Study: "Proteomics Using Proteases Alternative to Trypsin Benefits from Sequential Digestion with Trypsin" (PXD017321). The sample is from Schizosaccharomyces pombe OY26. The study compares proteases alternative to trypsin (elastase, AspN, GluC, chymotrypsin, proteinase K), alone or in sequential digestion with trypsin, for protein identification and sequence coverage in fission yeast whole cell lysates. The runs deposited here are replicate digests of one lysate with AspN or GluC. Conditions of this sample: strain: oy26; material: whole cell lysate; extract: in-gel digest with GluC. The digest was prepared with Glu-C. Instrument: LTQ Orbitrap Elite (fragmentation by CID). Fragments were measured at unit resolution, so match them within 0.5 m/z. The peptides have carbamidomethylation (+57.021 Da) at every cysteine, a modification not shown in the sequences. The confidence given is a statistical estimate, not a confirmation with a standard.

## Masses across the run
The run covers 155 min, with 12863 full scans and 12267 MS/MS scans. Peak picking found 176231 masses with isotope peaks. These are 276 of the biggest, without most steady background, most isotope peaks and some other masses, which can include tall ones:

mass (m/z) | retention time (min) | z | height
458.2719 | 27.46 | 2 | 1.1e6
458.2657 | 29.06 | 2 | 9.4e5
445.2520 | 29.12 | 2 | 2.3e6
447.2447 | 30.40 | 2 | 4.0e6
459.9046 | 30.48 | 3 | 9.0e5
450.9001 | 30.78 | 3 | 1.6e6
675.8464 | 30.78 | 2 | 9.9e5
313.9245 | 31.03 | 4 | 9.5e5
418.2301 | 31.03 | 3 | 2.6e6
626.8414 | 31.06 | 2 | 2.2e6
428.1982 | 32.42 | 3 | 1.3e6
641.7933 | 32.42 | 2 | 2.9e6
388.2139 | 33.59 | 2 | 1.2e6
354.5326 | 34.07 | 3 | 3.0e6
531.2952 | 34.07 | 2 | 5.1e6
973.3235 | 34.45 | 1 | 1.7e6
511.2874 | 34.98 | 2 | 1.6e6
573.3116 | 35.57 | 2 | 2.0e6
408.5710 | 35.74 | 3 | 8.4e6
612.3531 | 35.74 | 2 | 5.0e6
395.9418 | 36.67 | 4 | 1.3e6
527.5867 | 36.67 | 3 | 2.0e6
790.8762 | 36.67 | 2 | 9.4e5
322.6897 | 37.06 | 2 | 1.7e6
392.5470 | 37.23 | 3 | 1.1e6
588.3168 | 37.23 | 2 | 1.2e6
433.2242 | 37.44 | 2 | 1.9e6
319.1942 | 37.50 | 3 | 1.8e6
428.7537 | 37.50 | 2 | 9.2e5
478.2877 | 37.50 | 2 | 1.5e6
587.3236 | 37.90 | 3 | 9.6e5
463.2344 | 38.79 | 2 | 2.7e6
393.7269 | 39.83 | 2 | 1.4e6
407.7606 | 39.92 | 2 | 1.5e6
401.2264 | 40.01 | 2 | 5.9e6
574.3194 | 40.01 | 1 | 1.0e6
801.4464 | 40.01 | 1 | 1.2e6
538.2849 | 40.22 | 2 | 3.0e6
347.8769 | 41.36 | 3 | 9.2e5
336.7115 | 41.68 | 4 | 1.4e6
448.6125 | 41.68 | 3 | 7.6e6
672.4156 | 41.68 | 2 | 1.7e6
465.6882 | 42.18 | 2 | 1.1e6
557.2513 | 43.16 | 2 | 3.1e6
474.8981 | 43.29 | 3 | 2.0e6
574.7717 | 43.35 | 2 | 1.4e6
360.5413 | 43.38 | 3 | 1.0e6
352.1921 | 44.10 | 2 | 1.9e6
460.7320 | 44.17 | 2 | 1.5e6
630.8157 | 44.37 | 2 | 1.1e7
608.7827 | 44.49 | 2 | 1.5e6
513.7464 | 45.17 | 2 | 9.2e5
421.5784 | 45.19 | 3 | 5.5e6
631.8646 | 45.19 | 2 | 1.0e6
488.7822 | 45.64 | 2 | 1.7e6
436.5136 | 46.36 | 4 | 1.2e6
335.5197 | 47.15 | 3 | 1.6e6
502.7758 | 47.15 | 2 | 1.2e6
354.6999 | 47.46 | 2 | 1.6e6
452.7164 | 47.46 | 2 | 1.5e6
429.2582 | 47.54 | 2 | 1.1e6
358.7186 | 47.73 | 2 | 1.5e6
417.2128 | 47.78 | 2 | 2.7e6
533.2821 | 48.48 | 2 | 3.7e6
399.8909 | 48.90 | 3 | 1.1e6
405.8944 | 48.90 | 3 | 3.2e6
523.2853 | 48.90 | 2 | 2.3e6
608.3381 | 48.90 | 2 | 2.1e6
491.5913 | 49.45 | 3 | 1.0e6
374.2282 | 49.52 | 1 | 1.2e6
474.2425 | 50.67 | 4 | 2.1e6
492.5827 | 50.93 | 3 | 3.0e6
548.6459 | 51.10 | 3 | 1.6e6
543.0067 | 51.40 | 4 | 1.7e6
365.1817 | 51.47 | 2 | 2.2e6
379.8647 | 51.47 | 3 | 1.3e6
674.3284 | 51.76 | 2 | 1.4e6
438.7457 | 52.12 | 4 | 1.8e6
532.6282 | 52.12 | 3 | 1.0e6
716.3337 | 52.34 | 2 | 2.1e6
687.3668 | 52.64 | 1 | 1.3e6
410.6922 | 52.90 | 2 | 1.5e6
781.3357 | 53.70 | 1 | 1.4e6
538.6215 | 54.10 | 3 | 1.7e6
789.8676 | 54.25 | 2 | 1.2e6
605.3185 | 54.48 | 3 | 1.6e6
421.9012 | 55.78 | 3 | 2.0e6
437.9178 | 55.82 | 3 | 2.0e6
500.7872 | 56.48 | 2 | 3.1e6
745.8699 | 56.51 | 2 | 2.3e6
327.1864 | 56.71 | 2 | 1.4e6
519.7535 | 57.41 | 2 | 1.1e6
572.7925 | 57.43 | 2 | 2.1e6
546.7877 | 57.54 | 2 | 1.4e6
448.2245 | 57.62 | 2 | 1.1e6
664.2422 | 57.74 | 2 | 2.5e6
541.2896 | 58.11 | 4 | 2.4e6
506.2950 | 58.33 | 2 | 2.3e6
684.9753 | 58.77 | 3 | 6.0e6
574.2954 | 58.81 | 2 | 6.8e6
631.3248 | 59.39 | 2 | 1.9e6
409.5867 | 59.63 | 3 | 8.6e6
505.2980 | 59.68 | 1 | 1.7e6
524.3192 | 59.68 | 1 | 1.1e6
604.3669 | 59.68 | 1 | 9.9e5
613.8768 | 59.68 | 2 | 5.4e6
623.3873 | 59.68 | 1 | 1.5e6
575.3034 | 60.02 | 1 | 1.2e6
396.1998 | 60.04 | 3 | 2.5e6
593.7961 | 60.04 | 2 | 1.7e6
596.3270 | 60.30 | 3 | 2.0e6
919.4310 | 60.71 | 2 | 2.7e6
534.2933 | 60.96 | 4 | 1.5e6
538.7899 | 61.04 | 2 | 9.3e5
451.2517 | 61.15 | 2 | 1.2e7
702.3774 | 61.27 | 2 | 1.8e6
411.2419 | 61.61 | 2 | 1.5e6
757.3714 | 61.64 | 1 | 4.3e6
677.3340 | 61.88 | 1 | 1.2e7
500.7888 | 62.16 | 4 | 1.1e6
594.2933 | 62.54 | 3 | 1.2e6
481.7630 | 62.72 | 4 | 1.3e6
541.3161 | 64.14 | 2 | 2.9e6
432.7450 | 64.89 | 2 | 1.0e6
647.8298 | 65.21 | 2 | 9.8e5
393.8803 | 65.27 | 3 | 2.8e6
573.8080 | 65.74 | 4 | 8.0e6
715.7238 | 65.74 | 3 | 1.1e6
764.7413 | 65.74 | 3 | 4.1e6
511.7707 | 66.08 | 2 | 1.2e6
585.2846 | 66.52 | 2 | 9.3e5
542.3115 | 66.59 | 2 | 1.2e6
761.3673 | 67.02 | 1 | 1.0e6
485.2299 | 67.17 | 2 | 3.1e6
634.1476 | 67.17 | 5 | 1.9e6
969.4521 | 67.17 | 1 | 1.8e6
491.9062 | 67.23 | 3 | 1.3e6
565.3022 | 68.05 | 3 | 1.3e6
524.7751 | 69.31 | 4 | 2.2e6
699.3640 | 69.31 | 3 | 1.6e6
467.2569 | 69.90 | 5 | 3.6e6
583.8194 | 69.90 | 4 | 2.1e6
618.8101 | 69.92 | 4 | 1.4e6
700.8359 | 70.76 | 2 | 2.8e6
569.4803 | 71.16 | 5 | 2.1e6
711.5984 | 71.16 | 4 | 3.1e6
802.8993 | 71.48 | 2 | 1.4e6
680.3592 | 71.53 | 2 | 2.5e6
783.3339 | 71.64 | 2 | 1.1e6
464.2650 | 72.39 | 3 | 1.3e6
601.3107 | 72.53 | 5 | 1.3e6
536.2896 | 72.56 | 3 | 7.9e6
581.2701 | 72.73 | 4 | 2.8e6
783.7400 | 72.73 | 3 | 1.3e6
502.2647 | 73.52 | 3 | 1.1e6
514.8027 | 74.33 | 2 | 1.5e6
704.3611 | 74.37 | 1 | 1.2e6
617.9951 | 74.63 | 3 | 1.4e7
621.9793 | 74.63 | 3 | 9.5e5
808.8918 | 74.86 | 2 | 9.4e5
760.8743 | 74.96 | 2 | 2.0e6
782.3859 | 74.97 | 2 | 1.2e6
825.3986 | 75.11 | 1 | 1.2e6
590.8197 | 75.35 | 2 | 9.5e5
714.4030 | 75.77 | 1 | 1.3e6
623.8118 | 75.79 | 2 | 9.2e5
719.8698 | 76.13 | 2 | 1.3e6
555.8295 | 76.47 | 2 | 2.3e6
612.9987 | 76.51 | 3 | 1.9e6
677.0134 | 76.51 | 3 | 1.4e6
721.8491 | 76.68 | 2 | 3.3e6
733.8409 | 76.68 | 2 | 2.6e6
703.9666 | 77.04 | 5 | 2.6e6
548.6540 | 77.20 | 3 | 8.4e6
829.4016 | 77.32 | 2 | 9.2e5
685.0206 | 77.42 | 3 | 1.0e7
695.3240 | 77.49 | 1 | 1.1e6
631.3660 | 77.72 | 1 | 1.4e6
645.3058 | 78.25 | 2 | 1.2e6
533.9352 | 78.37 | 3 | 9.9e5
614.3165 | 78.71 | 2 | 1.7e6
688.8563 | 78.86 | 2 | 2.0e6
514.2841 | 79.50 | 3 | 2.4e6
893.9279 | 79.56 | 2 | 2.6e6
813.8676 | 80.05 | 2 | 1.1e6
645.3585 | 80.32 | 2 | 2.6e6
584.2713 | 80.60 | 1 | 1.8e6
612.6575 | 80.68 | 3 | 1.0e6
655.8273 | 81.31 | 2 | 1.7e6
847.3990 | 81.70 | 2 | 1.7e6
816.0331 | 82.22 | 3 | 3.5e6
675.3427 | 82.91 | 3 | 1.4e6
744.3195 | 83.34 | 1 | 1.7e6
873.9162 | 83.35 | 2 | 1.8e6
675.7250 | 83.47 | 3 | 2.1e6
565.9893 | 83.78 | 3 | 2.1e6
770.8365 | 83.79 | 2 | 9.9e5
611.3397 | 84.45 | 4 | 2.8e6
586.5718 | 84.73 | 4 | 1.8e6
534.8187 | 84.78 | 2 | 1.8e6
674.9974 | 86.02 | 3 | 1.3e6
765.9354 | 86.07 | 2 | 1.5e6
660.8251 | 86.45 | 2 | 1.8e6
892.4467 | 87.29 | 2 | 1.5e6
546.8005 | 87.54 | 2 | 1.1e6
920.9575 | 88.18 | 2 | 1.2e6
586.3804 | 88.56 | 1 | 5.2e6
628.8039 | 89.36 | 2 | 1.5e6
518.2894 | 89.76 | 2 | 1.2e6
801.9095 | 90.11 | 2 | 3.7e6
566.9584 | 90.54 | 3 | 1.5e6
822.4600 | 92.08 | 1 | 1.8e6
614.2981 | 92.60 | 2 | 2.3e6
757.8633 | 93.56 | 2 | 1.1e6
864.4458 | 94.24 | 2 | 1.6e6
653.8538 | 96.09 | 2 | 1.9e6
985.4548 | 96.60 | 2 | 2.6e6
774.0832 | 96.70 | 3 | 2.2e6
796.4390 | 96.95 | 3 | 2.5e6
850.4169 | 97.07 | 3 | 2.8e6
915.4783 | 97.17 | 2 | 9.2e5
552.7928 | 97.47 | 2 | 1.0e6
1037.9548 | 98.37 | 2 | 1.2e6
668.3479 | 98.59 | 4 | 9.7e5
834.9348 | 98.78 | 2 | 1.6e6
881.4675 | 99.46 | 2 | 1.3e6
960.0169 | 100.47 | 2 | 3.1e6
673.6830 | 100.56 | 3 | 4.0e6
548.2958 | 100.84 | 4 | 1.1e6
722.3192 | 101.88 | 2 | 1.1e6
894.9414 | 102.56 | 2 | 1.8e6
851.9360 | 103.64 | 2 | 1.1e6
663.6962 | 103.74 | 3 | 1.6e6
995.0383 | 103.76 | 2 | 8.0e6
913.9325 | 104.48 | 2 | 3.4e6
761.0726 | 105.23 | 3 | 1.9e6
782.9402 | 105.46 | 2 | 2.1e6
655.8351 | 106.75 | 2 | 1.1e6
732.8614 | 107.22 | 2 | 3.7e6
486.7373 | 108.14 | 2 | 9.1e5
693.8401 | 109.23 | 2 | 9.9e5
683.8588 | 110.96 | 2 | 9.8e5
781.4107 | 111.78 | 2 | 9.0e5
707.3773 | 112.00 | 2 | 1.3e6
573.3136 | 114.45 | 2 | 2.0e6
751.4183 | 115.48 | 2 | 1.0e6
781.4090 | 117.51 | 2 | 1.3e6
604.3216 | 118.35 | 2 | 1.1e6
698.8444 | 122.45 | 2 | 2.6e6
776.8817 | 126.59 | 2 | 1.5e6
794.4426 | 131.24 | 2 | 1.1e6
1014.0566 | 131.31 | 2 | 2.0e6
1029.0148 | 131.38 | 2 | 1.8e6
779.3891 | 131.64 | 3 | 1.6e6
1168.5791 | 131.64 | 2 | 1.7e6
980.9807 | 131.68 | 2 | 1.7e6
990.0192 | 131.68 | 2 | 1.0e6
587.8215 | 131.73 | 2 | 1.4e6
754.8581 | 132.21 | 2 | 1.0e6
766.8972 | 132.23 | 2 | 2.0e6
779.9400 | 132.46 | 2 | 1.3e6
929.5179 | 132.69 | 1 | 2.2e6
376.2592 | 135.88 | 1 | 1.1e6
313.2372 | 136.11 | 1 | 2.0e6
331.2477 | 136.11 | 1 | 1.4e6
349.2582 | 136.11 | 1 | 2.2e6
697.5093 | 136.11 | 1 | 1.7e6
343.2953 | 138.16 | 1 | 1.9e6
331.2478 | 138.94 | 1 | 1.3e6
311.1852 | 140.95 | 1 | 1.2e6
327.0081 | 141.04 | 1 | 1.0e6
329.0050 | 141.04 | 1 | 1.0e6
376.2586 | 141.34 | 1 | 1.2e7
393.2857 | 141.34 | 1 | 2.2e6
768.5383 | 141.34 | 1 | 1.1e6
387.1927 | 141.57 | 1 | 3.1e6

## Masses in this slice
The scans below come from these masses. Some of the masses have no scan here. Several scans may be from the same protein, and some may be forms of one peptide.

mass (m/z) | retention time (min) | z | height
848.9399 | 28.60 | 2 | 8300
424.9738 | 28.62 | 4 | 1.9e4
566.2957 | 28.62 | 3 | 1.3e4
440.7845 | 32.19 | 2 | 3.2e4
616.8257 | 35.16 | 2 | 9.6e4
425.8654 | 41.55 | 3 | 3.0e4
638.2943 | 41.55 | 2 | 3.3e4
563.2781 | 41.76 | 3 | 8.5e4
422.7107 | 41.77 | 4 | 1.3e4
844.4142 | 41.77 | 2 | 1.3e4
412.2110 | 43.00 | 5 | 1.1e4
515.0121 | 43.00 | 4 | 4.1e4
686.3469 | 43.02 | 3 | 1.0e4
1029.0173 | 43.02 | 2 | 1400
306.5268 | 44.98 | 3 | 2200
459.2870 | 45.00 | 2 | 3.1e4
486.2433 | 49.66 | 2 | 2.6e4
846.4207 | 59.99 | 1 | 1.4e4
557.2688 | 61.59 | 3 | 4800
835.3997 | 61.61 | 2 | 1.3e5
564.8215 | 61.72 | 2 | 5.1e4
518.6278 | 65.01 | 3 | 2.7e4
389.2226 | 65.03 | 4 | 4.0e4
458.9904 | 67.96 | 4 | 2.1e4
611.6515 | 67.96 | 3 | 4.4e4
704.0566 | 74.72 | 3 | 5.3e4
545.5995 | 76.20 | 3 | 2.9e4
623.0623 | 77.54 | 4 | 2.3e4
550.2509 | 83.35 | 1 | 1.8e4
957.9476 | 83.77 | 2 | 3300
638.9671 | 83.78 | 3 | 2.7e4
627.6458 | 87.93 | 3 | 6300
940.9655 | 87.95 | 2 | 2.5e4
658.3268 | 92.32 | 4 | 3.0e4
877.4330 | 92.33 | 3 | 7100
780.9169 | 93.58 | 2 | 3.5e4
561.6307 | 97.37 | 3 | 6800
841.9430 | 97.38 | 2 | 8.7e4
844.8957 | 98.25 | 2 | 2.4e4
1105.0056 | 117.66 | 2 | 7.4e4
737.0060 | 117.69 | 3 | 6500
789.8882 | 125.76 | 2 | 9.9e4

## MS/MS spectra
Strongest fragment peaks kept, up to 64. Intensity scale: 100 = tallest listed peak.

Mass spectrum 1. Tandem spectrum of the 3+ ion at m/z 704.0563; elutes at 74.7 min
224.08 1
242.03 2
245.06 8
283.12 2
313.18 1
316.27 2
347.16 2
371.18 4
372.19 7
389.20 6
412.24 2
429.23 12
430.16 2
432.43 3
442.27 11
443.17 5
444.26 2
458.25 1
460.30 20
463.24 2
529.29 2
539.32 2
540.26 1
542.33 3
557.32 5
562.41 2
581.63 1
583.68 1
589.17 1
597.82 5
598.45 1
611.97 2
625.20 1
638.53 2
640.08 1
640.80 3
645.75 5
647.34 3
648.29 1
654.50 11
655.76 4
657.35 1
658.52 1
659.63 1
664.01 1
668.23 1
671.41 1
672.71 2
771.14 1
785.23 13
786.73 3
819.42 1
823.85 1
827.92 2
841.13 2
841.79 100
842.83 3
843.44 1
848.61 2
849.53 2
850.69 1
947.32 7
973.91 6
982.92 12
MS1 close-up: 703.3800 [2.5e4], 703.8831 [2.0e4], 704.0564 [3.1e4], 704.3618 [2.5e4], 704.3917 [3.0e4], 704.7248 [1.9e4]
Interpreted peaks: 429.23 (y4+), 848.61 (y15++), 785.23 (b14++), 841.79 (b15++), 947.32 (b17++), 982.92 (b18++), 412.24 (y4-NH3+), 654.50 (b6-NH3+), 442.27 (b12-H2O+++ or b12-NH3+++), 430.16 (y4+ 13C)
Best hit: AVMIQQSRIASRNLLPNAQ (high)

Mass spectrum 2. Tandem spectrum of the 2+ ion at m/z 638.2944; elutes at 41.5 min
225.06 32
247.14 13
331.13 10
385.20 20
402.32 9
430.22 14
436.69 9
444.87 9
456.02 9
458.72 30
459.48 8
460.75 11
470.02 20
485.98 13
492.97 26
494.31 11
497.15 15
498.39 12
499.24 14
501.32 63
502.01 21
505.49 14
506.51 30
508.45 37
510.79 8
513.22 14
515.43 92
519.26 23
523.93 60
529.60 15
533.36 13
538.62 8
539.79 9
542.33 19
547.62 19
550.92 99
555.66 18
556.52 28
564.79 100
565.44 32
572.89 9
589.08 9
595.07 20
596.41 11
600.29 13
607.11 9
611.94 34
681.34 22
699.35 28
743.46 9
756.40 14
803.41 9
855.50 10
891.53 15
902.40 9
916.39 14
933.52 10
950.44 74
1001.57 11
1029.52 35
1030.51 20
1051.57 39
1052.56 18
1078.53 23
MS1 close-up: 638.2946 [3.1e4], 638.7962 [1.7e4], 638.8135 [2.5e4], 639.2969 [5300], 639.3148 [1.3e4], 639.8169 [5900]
Interpreted peaks: 247.14 (y2+), 891.53 (y8+), 1051.57 (y9+), 595.07 (y10++), 225.06 (b2+), 385.20 (b3+), 513.22 (b4+), 600.29 (b5+), 699.35 (b6+), 756.40 (b7+), 916.39 (b8+), 458.72 (b8++), 1029.52 (b9+), 515.43 (b9++), 564.79 (b10++), 681.34 (b6-H2O+), 1001.57 (a9+), 1030.51 (b9+ 13C), 1052.56 (y9+ 13C)
Best hit: SHCKSVGCIVE (high)

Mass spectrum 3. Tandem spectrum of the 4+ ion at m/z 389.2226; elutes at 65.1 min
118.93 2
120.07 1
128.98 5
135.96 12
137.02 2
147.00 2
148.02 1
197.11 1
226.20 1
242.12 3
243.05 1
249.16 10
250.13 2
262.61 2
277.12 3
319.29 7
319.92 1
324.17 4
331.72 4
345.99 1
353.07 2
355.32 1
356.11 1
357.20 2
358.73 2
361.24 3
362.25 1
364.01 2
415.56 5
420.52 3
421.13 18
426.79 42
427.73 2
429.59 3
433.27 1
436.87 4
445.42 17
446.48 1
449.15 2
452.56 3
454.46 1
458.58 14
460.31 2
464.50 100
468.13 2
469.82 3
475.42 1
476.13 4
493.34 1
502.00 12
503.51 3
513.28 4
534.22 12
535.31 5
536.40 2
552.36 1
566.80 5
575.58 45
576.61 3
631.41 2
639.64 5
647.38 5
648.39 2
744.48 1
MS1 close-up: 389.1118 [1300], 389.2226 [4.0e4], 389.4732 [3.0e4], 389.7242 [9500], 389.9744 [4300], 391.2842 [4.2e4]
Interpreted peaks: 534.22 (y4+), 575.58 (y9++), 464.50 (y11+++), 249.16 (a2+), 426.79 (y10+++ or b10+++), 445.42 (y7++ or b7-H2O++), 502.00 (y8++ or b8-H2O++), 135.96 (imm. Y)
Best hit: YLKFLNKITREE (high)

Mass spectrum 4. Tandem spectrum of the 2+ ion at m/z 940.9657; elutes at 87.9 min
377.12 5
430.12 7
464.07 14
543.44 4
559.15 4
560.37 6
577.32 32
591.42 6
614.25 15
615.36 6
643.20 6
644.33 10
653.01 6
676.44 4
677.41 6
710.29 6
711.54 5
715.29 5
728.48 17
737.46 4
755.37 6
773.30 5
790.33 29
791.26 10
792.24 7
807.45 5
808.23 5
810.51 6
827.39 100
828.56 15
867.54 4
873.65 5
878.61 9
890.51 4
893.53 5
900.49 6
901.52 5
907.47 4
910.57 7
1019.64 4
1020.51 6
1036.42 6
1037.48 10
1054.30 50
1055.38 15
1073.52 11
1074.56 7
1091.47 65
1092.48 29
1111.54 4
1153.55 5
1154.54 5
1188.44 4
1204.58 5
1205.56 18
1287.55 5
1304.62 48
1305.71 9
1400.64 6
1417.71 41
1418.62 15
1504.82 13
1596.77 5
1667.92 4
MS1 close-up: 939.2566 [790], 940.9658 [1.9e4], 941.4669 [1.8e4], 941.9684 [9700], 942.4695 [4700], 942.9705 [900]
Interpreted peaks: 377.12 (y3+), 464.07 (y4+), 577.32 (y5+), 790.33 (y7+), 1054.30 (y9+), 1153.55 (y10+), 755.37 (y13++), 1596.77 (y14+), 728.48 (b7+), 827.39 (b8+), 1091.47 (b10+), 1205.56 (b11+), 1304.62 (b12+), 1417.71 (b13+), 1504.82 (b14+), 559.15 (y5-H2O+), 773.30 (y7-NH3+), 1036.42 (y9-H2O+), 1037.48 (y9-NH3+), 710.29 (b7-H2O+), 910.57 (b9-H2O+), 1073.52 (b10-H2O+), 1188.44 (b11-NH3+), 1287.55 (b12-NH3+), 1400.64 (b13-NH3+), 900.49 (a9+), 791.26 (y7+ 13C), 828.56 (b8+ 13C), 1055.38 (y9+ 13C), 1092.48 (b10+ 13C), 1154.54 (y10+ 13C), 1305.71 (b12+ 13C), 1418.62 (b13+ 13C)
Best hit: NVASDKLVTYNVLSNDE (high)

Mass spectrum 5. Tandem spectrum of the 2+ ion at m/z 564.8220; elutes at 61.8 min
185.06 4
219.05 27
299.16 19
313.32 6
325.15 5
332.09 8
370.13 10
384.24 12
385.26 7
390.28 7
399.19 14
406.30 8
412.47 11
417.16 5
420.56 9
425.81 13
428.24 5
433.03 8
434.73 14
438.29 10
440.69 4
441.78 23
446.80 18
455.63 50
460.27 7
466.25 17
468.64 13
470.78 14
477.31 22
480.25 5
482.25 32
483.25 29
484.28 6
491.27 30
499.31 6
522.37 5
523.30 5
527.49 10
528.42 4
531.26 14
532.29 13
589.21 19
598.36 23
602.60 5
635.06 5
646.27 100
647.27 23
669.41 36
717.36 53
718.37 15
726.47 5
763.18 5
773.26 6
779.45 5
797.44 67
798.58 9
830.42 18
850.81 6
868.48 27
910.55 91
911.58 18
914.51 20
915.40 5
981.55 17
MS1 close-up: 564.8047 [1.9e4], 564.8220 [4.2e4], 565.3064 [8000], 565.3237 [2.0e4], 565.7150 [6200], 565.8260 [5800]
Interpreted peaks: 219.05 (y2+), 332.09 (y3+), 460.27 (y5+), 531.26 (y6+), 914.51 (y10+), 428.24 (b4+), 598.36 (b6+), 669.41 (b7+), 726.47 (b8+), 797.44 (b9+), 399.19 (b9++), 910.55 (b10+), 981.55 (b11+), 491.27 (b11++), 779.45 (b9-H2O+), 499.31 (a5+), 798.58 (b9+ 13C), 911.58 (b10+ 13C), 915.40 (y10+ 13C)
Best hit: TIGRVAAGAIAE (high)

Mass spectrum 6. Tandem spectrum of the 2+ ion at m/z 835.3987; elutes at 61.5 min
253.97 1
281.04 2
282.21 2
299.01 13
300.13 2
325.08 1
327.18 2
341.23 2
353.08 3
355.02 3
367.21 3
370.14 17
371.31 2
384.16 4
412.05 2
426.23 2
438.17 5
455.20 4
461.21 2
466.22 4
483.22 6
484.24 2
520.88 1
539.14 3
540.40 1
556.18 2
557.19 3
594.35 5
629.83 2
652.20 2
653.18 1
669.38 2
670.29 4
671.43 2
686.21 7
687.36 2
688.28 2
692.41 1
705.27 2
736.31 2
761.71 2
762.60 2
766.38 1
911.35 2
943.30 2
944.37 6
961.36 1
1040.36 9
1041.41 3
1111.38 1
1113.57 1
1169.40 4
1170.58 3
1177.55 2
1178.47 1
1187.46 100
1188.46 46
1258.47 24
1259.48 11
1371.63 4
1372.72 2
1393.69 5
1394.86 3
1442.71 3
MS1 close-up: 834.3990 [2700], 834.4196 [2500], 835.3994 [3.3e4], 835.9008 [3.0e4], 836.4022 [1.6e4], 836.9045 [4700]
Interpreted peaks: 1187.46 (y10+), 594.35 (y10++), 1258.47 (y11+), 629.83 (y11++), 1371.63 (y12+), 686.21 (y12++), 1442.71 (y13+), 299.01 (b3+), 483.22 (b5+), 1177.55 (b11+), 1393.69 (b13+), 944.37 (y8-NH3+), 1169.40 (y10-H2O+), 282.21 (b3-NH3+), 466.22 (b5-NH3+), 384.16 (a4+), 455.20 (a5+), 484.24 (b5+ 13C), 1170.58 (y10-H2O+ 13C), 1178.47 (b11+ 13C), 1188.46 (y10+ 13C), 1259.48 (y11+ 13C), 1372.72 (y12+ 13C), 1394.86 (b13+ 13C)
Best hit: INALAPEQPKDSEEE (high)

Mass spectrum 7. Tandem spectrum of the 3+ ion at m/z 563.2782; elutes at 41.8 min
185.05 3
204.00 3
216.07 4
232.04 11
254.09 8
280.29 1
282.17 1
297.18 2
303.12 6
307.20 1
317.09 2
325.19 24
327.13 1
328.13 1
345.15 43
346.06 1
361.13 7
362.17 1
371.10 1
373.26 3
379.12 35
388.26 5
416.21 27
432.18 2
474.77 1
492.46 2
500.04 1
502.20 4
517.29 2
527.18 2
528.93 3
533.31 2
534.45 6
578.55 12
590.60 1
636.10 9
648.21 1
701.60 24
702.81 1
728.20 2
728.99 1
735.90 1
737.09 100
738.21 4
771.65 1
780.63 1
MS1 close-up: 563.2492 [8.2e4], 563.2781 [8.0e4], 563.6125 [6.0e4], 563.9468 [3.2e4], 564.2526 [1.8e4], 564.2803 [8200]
Interpreted peaks: 578.55 (y9++), 636.10 (y10++), 701.60 (y11++), 737.09 (y12++), 216.07 (b2+), 533.31 (b5+), 517.29 (b9-H2O++)
Best hit: SKAMDAYRQQYQAK (high)

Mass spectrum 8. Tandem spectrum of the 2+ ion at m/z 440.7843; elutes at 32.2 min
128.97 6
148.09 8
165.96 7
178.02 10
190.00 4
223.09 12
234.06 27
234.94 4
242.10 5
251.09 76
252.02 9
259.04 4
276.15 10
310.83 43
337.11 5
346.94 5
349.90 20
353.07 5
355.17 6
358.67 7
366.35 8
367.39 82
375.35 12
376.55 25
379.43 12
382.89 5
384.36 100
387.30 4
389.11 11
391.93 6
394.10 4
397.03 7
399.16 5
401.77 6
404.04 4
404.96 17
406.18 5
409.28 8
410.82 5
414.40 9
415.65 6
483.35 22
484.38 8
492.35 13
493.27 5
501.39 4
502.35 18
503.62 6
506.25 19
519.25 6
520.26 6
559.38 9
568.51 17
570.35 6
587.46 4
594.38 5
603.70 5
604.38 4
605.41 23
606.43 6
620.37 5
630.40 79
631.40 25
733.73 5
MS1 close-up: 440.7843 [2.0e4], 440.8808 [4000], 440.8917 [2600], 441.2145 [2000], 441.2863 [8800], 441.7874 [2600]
Interpreted peaks: 148.09 (y1+), 276.15 (y2+), 389.11 (y3+), 502.35 (y4+), 630.40 (y5+), 384.36 (y6++), 251.09 (b2+), 492.35 (b4+), 605.41 (b5+), 367.39 (b6++), 375.35 (y6-H2O++), 587.46 (b5-H2O+), 223.09 (a2+), 493.27 (b4+ 13C), 606.43 (b5+ 13C), 631.40 (y5+ 13C)
Best hit: LHKILKE (high)

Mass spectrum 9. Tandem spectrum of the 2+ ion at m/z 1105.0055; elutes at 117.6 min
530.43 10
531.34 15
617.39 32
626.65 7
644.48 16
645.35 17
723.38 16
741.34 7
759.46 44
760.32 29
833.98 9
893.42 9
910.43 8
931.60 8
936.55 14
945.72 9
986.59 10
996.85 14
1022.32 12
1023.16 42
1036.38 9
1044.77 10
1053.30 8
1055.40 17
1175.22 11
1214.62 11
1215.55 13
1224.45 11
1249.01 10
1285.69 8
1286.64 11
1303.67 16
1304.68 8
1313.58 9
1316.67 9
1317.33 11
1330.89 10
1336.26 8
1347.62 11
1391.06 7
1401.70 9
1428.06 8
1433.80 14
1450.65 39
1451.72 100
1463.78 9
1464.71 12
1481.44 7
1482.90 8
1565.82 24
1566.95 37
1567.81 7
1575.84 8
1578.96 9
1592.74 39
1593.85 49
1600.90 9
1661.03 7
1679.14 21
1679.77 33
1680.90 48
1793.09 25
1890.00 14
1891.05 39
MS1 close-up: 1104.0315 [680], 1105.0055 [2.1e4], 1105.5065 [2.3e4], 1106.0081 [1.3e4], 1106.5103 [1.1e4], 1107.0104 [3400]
Interpreted peaks: 530.43 (y5+), 617.39 (y6+), 893.42 (y8+), 1224.45 (y11+), 1450.65 (y13+), 1565.82 (y14+), 531.34 (b6+), 644.48 (b7+), 759.46 (b8+), 1215.55 (b12+), 1316.67 (b13+), 1463.78 (b14+), 1592.74 (b15+), 1679.77 (b16+), 1890.00 (b18+), 741.34 (b8-H2O+), 1593.85 (b15+ 13C)
Best hit: TASSAILDPEDDTFESPITAE (high)

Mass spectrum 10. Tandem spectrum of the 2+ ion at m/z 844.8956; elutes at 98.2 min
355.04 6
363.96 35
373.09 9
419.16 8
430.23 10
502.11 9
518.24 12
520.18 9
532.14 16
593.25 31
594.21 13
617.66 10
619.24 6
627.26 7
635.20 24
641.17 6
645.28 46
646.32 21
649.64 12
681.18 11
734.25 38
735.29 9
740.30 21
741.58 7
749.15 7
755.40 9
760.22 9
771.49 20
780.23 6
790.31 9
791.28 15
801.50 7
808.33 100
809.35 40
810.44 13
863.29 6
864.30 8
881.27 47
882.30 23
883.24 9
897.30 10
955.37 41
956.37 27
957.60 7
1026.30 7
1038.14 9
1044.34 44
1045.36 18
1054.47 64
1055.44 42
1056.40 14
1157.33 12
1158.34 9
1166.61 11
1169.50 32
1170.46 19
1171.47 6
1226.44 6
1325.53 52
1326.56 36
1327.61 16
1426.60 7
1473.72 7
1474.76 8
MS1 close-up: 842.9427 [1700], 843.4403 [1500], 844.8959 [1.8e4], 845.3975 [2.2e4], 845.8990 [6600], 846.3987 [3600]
Interpreted peaks: 363.96 (y3+), 520.18 (y5+), 635.20 (y6+), 734.25 (y7+), 881.27 (y8+), 1044.34 (y9+), 1157.33 (y10+), 1473.72 (y13+), 801.50 (y14++), 532.14 (b5+), 645.28 (b6+), 808.33 (b7+), 955.37 (b8+), 1054.47 (b9+), 1169.50 (b10+), 1226.44 (b11+), 1325.53 (b12+), 1426.60 (b13+), 771.49 (b14++), 502.11 (y5-H2O+), 863.29 (y8-H2O+), 864.30 (y8-NH3+), 1026.30 (y9-H2O+), 627.26 (b6-H2O+), 790.31 (b7-H2O+), 791.28 (b7-NH3+), 373.09 (a4+), 780.23 (a7+), 646.32 (b6+ 13C), 735.29 (y7+ 13C), 809.35 (b7+ 13C), 882.30 (y8+ 13C), 956.37 (b8+ 13C), 1045.36 (y9+ 13C), 1055.44 (b9+ 13C), 1158.34 (y10+ 13C), 1170.46 (b10+ 13C), 1326.56 (b12+ 13C), 1474.76 (y13+ 13C)
Best hit: SQKGMLYFVDGVTDE (high)

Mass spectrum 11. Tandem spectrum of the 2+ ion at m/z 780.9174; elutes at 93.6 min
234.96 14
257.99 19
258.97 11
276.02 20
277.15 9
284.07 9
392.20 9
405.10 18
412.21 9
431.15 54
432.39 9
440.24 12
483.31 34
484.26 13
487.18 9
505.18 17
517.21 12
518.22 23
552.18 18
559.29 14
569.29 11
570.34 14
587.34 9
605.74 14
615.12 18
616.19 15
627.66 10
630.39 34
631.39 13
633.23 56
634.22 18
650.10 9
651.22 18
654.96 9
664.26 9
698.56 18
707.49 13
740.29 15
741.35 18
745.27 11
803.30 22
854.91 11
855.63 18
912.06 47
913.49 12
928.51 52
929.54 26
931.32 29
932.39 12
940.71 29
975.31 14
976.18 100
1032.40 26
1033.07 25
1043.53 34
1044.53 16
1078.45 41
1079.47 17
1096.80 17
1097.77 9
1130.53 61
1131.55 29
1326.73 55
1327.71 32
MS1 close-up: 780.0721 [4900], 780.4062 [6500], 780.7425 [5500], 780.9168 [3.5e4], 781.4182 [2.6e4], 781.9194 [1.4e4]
Interpreted peaks: 234.96 (y2+), 431.15 (y4+), 518.22 (y5+), 633.23 (y6+), 803.30 (y8+), 931.32 (y9+), 1078.45 (y10+), 483.31 (b5+), 630.39 (b6+), 928.51 (b9+), 1043.53 (b10+), 1130.53 (b11+), 1326.73 (b13+), 707.49 (b14++), 741.35 (b7-NH3+), 484.26 (b5+ 13C), 631.39 (b6+ 13C), 634.22 (y6+ 13C), 929.54 (b9+ 13C), 932.39 (y9+ 13C), 1044.53 (b10+ 13C), 1079.47 (y10+ 13C), 1131.55 (b11+ 13C), 1327.71 (b13+ 13C)
Best hit: AKLAVFQGIDSPVSE (high)

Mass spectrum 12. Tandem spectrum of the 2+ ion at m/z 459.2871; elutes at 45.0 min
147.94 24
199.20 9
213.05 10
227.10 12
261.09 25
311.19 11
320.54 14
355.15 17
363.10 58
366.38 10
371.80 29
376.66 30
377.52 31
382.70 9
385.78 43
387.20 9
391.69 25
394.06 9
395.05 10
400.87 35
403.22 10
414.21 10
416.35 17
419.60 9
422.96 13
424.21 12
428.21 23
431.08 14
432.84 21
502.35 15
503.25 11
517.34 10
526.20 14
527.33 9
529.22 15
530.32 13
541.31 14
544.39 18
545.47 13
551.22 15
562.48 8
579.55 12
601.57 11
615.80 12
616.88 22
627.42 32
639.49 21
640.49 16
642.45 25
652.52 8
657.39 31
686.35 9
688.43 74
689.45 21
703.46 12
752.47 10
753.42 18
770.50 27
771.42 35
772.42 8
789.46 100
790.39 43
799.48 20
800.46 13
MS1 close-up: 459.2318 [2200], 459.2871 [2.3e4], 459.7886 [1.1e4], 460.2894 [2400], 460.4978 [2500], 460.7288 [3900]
Interpreted peaks: 147.94 (y1+), 261.09 (y2+), 502.35 (y4+), 688.43 (y6+), 789.46 (y7+), 544.39 (b5+), 657.39 (b6+), 770.50 (b7+), 385.78 (b7++), 213.05 (b2-NH3+), 752.47 (b7-H2O+), 689.45 (y6+ 13C), 790.39 (y7+ 13C)
Best hit: KTSVKLLE (high)

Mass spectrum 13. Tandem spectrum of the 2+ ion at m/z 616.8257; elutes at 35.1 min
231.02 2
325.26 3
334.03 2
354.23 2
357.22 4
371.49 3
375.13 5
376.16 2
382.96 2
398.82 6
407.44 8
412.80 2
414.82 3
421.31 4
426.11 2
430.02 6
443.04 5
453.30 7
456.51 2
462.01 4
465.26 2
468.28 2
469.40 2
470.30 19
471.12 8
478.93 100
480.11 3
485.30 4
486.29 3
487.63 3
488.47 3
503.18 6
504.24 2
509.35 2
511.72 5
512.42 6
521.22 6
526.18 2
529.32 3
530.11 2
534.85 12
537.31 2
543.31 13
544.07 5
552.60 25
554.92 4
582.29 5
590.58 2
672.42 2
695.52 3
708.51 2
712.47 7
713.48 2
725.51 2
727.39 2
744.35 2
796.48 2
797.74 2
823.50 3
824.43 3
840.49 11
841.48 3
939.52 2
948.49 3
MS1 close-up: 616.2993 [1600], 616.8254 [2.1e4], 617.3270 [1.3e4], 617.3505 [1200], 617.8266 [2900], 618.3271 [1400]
Interpreted peaks: no ion series assigned
Best hit: no confident match

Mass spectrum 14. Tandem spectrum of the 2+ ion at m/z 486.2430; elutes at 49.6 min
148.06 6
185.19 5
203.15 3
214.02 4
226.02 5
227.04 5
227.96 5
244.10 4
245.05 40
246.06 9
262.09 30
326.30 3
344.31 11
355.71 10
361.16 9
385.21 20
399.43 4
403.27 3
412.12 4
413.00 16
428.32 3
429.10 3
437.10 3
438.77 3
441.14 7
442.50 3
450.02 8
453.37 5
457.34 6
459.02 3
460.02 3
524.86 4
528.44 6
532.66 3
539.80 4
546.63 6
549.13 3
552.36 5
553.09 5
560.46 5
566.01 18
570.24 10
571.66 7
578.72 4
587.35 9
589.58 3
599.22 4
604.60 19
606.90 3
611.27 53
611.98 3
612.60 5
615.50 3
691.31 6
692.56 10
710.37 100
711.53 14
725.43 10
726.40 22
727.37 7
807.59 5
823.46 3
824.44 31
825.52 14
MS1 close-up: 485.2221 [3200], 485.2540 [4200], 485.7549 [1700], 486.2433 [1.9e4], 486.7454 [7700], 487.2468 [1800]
Interpreted peaks: 148.06 (y1+), 262.09 (y2+), 361.16 (y3+), 587.35 (y5+), 385.21 (b3+), 611.27 (b5+), 710.37 (b6+), 355.71 (b6++), 824.44 (b7+), 413.00 (b7++), 244.10 (y2-H2O+), 245.05 (y2-NH3+), 570.24 (y5-NH3+), 711.53 (b6+ 13C), 825.52 (b7+ 13C)
Best hit: RLDPEVNE (fairly high)

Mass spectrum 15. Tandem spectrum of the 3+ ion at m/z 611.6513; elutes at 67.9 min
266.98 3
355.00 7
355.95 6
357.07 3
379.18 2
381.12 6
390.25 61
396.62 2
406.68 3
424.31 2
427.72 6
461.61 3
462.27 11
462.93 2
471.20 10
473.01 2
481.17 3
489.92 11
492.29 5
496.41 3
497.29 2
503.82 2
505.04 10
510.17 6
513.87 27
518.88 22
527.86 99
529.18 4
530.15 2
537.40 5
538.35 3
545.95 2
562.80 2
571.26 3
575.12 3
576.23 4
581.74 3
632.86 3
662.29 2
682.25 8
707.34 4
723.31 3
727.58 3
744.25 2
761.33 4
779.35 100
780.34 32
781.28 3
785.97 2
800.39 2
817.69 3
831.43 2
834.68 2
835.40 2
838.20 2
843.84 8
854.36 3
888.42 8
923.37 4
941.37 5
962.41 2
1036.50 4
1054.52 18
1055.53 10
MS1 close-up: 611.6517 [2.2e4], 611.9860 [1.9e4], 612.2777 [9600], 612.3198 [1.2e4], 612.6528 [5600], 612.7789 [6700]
Interpreted peaks: 510.17 (y4+), 682.25 (y6+), 779.35 (y7+), 390.25 (y7++), 489.92 (y9++), 723.31 (b7+), 854.36 (b8+), 427.72 (b8++), 941.37 (b9+), 471.20 (b9++), 1054.52 (b10+), 527.86 (b10++), 576.23 (b11++), 662.29 (b13++), 513.87 (b15+++), 843.84 (b16++), 923.37 (b9-H2O+), 462.27 (b9-H2O++), 1036.50 (b10-H2O+), 518.88 (b10-H2O++), 780.34 (y7+ 13C), 1055.53 (b10+ 13C)
Best hit: AKLAHAMMSIPATKSFE (high)

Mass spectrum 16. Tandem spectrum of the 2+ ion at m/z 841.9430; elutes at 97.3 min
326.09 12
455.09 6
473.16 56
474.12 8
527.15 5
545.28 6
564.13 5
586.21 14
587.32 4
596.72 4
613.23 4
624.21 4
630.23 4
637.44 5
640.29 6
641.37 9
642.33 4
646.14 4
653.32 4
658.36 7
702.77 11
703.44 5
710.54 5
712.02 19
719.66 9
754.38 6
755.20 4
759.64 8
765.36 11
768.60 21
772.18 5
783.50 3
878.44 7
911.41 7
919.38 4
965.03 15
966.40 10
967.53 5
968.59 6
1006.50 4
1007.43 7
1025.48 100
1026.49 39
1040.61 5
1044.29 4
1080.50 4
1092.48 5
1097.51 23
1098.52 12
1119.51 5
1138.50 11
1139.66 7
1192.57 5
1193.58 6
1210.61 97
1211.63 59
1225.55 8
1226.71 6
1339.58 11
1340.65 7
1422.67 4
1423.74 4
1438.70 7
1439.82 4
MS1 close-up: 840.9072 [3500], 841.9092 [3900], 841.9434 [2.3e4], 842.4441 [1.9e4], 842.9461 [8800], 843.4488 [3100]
Interpreted peaks: 473.16 (y4+), 586.21 (y5+), 1025.48 (y9+), 1138.50 (y10+), 1225.55 (y11+), 613.23 (y11++), 1339.58 (y12+), 1438.70 (y13+), 719.66 (y13++), 545.28 (b5+), 658.36 (b6+), 968.59 (b9+), 1097.51 (b10+), 1210.61 (b11+), 1422.67 (b13+), 712.02 (b13++), 768.60 (b14++), 455.09 (y4-H2O+), 1007.43 (y9-H2O+), 326.09 (b3-H2O+), 527.15 (b5-H2O+), 640.29 (b6-H2O+), 641.37 (b6-NH3+), 1080.50 (b10-NH3+), 1192.57 (b11-H2O+), 1193.58 (b11-NH3+), 702.77 (b13-H2O++), 630.23 (a6+), 474.12 (y4+ 13C), 587.32 (y5+ 13C), 642.33 (b6-NH3+ 13C), 1026.49 (y9+ 13C), 1098.52 (b10+ 13C), 1139.66 (y10+ 13C), 1211.63 (b11+ 13C), 1226.71 (y11+ 13C), 1340.65 (y12+ 13C), 1423.74 (b13+ 13C), 1439.82 (y13+ 13C)
Best hit: IMVNSLPRGELPDLE (high)

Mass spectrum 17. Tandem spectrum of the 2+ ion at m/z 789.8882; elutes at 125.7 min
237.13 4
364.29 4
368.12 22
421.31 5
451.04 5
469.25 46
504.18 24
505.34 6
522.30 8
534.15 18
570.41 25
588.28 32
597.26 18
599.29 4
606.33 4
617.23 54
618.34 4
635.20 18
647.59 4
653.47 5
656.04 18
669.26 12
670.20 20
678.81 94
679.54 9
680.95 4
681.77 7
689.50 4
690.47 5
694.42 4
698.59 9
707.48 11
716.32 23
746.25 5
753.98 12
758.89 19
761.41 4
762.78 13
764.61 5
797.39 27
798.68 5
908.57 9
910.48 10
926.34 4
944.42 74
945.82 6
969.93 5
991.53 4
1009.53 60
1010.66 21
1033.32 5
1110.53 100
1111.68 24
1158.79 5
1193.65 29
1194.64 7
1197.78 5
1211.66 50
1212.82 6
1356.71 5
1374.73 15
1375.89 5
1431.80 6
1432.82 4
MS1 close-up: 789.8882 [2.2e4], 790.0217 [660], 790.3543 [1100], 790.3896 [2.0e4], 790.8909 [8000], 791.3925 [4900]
Interpreted peaks: 368.12 (y3+), 469.25 (y4+), 570.41 (y5+), 669.26 (y6+), 797.39 (y7+), 944.42 (y8+), 681.77 (y12++), 364.29 (b3+), 421.31 (b4+), 522.30 (b5+), 635.20 (b6+), 910.48 (b8+), 1009.53 (b9+), 1110.53 (b10+), 1211.66 (b11+), 606.33 (b11++), 1374.73 (b12+), 599.29 (y11-H2O++), 504.18 (b5-H2O+), 617.23 (b6-H2O+), 991.53 (b9-H2O+), 1193.65 (b11-H2O+), 1356.71 (b12-H2O+), 678.81 (b12-H2O++), 716.32 (b13++ or y13-H2O++), 505.34 (b5-H2O+ 13C), 618.34 (b6-H2O+ 13C), 1010.66 (b9+ 13C), 1111.68 (b10+ 13C), 1212.82 (b11+ 13C), 1375.89 (b12+ 13C)
Best hit: (ac)-SSFGTLFKVTTYGE (high)

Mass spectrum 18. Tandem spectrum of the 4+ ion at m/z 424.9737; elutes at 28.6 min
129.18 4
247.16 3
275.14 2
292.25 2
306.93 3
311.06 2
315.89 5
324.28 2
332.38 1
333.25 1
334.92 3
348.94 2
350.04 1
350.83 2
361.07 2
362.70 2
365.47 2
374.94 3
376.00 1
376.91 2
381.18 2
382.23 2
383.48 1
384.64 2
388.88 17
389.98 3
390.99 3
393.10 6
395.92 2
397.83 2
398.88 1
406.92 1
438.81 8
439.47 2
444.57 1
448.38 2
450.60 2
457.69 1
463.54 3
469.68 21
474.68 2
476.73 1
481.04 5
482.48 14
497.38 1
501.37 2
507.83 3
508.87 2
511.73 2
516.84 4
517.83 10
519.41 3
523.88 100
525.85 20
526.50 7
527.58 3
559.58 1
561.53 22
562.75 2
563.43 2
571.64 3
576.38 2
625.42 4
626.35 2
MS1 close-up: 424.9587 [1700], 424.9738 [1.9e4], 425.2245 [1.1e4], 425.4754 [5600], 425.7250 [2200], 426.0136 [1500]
Interpreted peaks: 438.81 (y9++), 482.48 (y10++), 525.85 (y11++), 561.53 (y12++), 625.42 (y13++), 469.68 (y15+++), 523.88 (y16+++), 576.38 (b5+)
Best hit: KYGVKASSGGGRSSARE (high)

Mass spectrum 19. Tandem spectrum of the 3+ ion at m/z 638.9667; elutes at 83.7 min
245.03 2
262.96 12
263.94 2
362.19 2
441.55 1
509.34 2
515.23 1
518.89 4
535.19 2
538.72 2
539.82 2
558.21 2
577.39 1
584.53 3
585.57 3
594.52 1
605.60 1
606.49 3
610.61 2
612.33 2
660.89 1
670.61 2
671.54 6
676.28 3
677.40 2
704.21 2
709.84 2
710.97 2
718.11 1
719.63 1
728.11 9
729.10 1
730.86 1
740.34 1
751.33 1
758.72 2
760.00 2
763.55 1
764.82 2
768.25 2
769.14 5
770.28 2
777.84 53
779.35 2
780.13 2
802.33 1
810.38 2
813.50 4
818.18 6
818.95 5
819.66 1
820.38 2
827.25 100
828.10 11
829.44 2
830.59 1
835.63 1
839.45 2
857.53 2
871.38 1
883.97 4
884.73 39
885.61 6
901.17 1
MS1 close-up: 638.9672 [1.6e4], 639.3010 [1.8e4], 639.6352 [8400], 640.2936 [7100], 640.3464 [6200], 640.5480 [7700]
Interpreted peaks: 262.96 (y2+), 362.19 (y3+), 676.28 (y6+), 839.45 (y7+), 538.72 (b9++), 777.84 (b13++), 827.25 (b14++), 884.73 (b15++), 245.03 (y2-H2O+), 728.11 (b12++ or y12-H2O++)
Best hit: THFGDLKNYYTNVVDE (high)

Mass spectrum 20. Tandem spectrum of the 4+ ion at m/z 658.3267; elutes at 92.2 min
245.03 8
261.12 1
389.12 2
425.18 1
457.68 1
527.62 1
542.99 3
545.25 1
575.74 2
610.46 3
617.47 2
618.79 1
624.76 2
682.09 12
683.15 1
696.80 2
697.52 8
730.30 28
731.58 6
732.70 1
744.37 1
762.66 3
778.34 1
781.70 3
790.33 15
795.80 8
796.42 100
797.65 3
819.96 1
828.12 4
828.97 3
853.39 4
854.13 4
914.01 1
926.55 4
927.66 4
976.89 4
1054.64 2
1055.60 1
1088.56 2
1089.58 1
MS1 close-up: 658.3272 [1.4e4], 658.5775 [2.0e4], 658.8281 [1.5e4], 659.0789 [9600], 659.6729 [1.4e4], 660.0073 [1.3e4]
Interpreted peaks: 245.03 (y2+), 542.99 (b10++), 682.09 (b12++), 731.58 (b13++), 795.80 (b14++), 853.39 (b15++), 730.30 (b19+++), 790.33 (b21-H2O+++)
Best hit: RVTQRASDAVYDVEDFVHVPTPE (high)

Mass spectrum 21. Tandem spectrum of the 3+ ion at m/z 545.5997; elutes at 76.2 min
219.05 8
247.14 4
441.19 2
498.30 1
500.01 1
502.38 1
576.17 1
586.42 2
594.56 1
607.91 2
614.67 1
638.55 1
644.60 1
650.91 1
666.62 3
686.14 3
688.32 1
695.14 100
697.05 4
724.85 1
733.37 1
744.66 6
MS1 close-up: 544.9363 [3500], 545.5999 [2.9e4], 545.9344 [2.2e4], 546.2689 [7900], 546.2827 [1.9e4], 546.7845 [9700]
Interpreted peaks: 666.62 (y13++), 695.14 (y14++), 247.14 (b2+), 219.05 (a2+)
Best hit: FVGGSDILASMHKSGE (fairly high)

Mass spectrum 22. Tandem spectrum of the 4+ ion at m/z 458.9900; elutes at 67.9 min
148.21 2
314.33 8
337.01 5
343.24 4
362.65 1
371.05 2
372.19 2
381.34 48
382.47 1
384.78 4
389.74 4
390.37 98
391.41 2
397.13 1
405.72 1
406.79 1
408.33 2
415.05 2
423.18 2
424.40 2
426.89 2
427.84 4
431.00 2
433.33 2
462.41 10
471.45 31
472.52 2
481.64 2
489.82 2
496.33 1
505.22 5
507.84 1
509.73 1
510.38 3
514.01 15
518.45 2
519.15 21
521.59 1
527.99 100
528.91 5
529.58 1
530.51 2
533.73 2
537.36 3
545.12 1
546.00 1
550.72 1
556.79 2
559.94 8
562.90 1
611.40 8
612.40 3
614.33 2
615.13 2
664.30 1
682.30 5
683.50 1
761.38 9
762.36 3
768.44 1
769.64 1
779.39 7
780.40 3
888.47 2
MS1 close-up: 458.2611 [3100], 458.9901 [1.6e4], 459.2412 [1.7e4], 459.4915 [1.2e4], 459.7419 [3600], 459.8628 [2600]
The same neutral mass as scan 15, at another charge and at about the same time. The peaks in common include scan 15's b8++, b9++, b10++, b15+++, y4+, y6+, y7+ and y7++.
Interpreted peaks: 510.38 (y4+), 611.40 (y5+), 682.30 (y6+), 779.39 (y7+), 390.37 (y7++), 427.84 (b8++), 471.45 (b9++), 527.99 (b10++), 514.01 (b15+++), 462.41 (b9-H2O++), 519.15 (b10-H2O++), 612.40 (y5+ 13C), 683.50 (y6+ 13C), 780.40 (y7+ 13C)
Best hit: AKLAHAMMSIPATKSFE (high)

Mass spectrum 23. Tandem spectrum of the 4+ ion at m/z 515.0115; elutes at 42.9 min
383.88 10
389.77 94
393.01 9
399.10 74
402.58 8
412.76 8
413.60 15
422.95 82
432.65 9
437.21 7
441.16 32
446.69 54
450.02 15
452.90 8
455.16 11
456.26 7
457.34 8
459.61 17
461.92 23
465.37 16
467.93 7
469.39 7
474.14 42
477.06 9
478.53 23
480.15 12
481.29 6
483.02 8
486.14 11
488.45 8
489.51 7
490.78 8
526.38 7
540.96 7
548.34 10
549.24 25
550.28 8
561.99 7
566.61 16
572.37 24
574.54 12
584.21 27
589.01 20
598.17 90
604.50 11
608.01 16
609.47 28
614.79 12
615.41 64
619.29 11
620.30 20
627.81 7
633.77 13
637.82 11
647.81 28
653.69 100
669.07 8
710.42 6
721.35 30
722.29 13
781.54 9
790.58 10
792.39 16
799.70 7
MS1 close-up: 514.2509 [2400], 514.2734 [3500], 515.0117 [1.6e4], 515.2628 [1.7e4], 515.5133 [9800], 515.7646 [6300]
Interpreted peaks: 549.24 (y5+), 620.30 (y6+), 721.35 (y7+), 792.39 (y8+), 653.69 (y18+++), 598.17 (b10++), 399.10 (b10+++), 669.07 (b12++), 790.58 (b15++), 550.28 (y5+ 13C), 722.29 (y7+ 13C)
Best hit: VDKTTVRCPHAATAAKMAE (high)

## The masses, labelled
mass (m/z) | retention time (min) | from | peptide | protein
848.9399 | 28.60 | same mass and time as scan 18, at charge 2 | KYGVKASSGGGRSSARE | SPCC1223.14
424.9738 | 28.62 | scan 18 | KYGVKASSGGGRSSARE | SPCC1223.14
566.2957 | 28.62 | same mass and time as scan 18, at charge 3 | KYGVKASSGGGRSSARE | SPCC1223.14
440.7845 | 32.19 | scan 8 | LHKILKE | grx5
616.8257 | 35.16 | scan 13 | unassigned | -
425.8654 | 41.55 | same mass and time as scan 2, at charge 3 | SHCKSVGCIVE | SPCC1223.14
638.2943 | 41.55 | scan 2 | SHCKSVGCIVE | SPCC1223.14
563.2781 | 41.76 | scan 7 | SKAMDAYRQQYQAK | ura5
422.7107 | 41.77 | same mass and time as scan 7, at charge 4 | SKAMDAYRQQYQAK | ura5
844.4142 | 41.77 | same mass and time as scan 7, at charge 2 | SKAMDAYRQQYQAK | ura5
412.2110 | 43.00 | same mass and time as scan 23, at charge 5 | VDKTTVRCPHAATAAKMAE | SPCC1223.14
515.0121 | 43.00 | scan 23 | VDKTTVRCPHAATAAKMAE | SPCC1223.14
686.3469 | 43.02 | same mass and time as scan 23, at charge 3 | VDKTTVRCPHAATAAKMAE | SPCC1223.14
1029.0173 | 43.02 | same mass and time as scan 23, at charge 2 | VDKTTVRCPHAATAAKMAE | SPCC1223.14
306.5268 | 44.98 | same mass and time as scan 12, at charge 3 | KTSVKLLE | cym1
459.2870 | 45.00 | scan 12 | KTSVKLLE | cym1
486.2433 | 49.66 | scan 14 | RLDPEVNE | ura5
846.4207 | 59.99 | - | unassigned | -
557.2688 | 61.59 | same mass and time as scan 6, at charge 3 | INALAPEQPKDSEEE | grx5
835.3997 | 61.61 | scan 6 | INALAPEQPKDSEEE | grx5
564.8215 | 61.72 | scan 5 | TIGRVAAGAIAE | SPCC1223.14
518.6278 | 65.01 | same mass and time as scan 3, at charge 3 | YLKFLNKITREE | SPCC1223.14
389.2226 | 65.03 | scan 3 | YLKFLNKITREE | SPCC1223.14
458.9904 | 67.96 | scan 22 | AKLAHAMMSIPATKSFE | SPCC1223.14
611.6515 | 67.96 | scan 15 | AKLAHAMMSIPATKSFE | SPCC1223.14
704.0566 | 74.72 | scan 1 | AVMIQQSRIASRNLLPNAQ | SPCC1223.14
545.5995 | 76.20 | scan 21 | FVGGSDILASMHKSGE | grx5
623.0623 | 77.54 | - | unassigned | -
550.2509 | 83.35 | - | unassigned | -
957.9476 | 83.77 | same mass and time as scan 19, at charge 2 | THFGDLKNYYTNVVDE | plb2
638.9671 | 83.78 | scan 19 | THFGDLKNYYTNVVDE | plb2
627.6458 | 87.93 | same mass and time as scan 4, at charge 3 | NVASDKLVTYNVLSNDE | grx5
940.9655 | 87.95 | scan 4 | NVASDKLVTYNVLSNDE | grx5
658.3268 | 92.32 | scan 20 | RVTQRASDAVYDVEDFVHVPTPE | plb2
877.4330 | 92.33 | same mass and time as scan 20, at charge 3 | RVTQRASDAVYDVEDFVHVPTPE | plb2
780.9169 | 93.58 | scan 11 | AKLAVFQGIDSPVSE | cym1
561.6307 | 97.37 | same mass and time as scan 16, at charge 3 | IMVNSLPRGELPDLE | plb2
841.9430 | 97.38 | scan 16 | IMVNSLPRGELPDLE | plb2
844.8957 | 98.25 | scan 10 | SQKGMLYFVDGVTDE | cym1
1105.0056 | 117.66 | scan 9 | TASSAILDPEDDTFESPITAE | SPCC1223.14
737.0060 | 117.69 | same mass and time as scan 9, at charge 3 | TASSAILDPEDDTFESPITAE | SPCC1223.14
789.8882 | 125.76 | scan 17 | (ac)-SSFGTLFKVTTYGE | SPCC1223.14

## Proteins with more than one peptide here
- Scans 1, 2, 3, 5, 9, 15, 17, 18, 22 and 23: 9 peptides of Chorismate synthase (SPCC1223.14, O74413). These scans cover residues 2-26, 112-140, 168-219, 256-272 and 377-395 of its 395 residues.
- Scans 4, 6, 8 and 21: 4 peptides of Monothiol glutaredoxin-5, mitochondrial (grx5, Q9HDW8). These scans cover residues 65-81 and 104-141 of its 146 residues.
- Scans 7 and 14: 2 peptides of Orotate phosphoribosyltransferase (ura5, O94331). These scans cover residues 159-166 and 202-215 of its 215 residues.
- Scans 10, 11 and 12: 3 peptides of Presequence protease, mitochondrial (cym1, O42908). These scans cover residues 523-530 and 909-938 of its 992 residues.
- Scans 16, 19 and 20: 3 peptides of Probable lysophospholipase 2 (plb2, Q9UTH5). These scans cover residues 59-73, 196-211 and 459-481 of its 644 residues.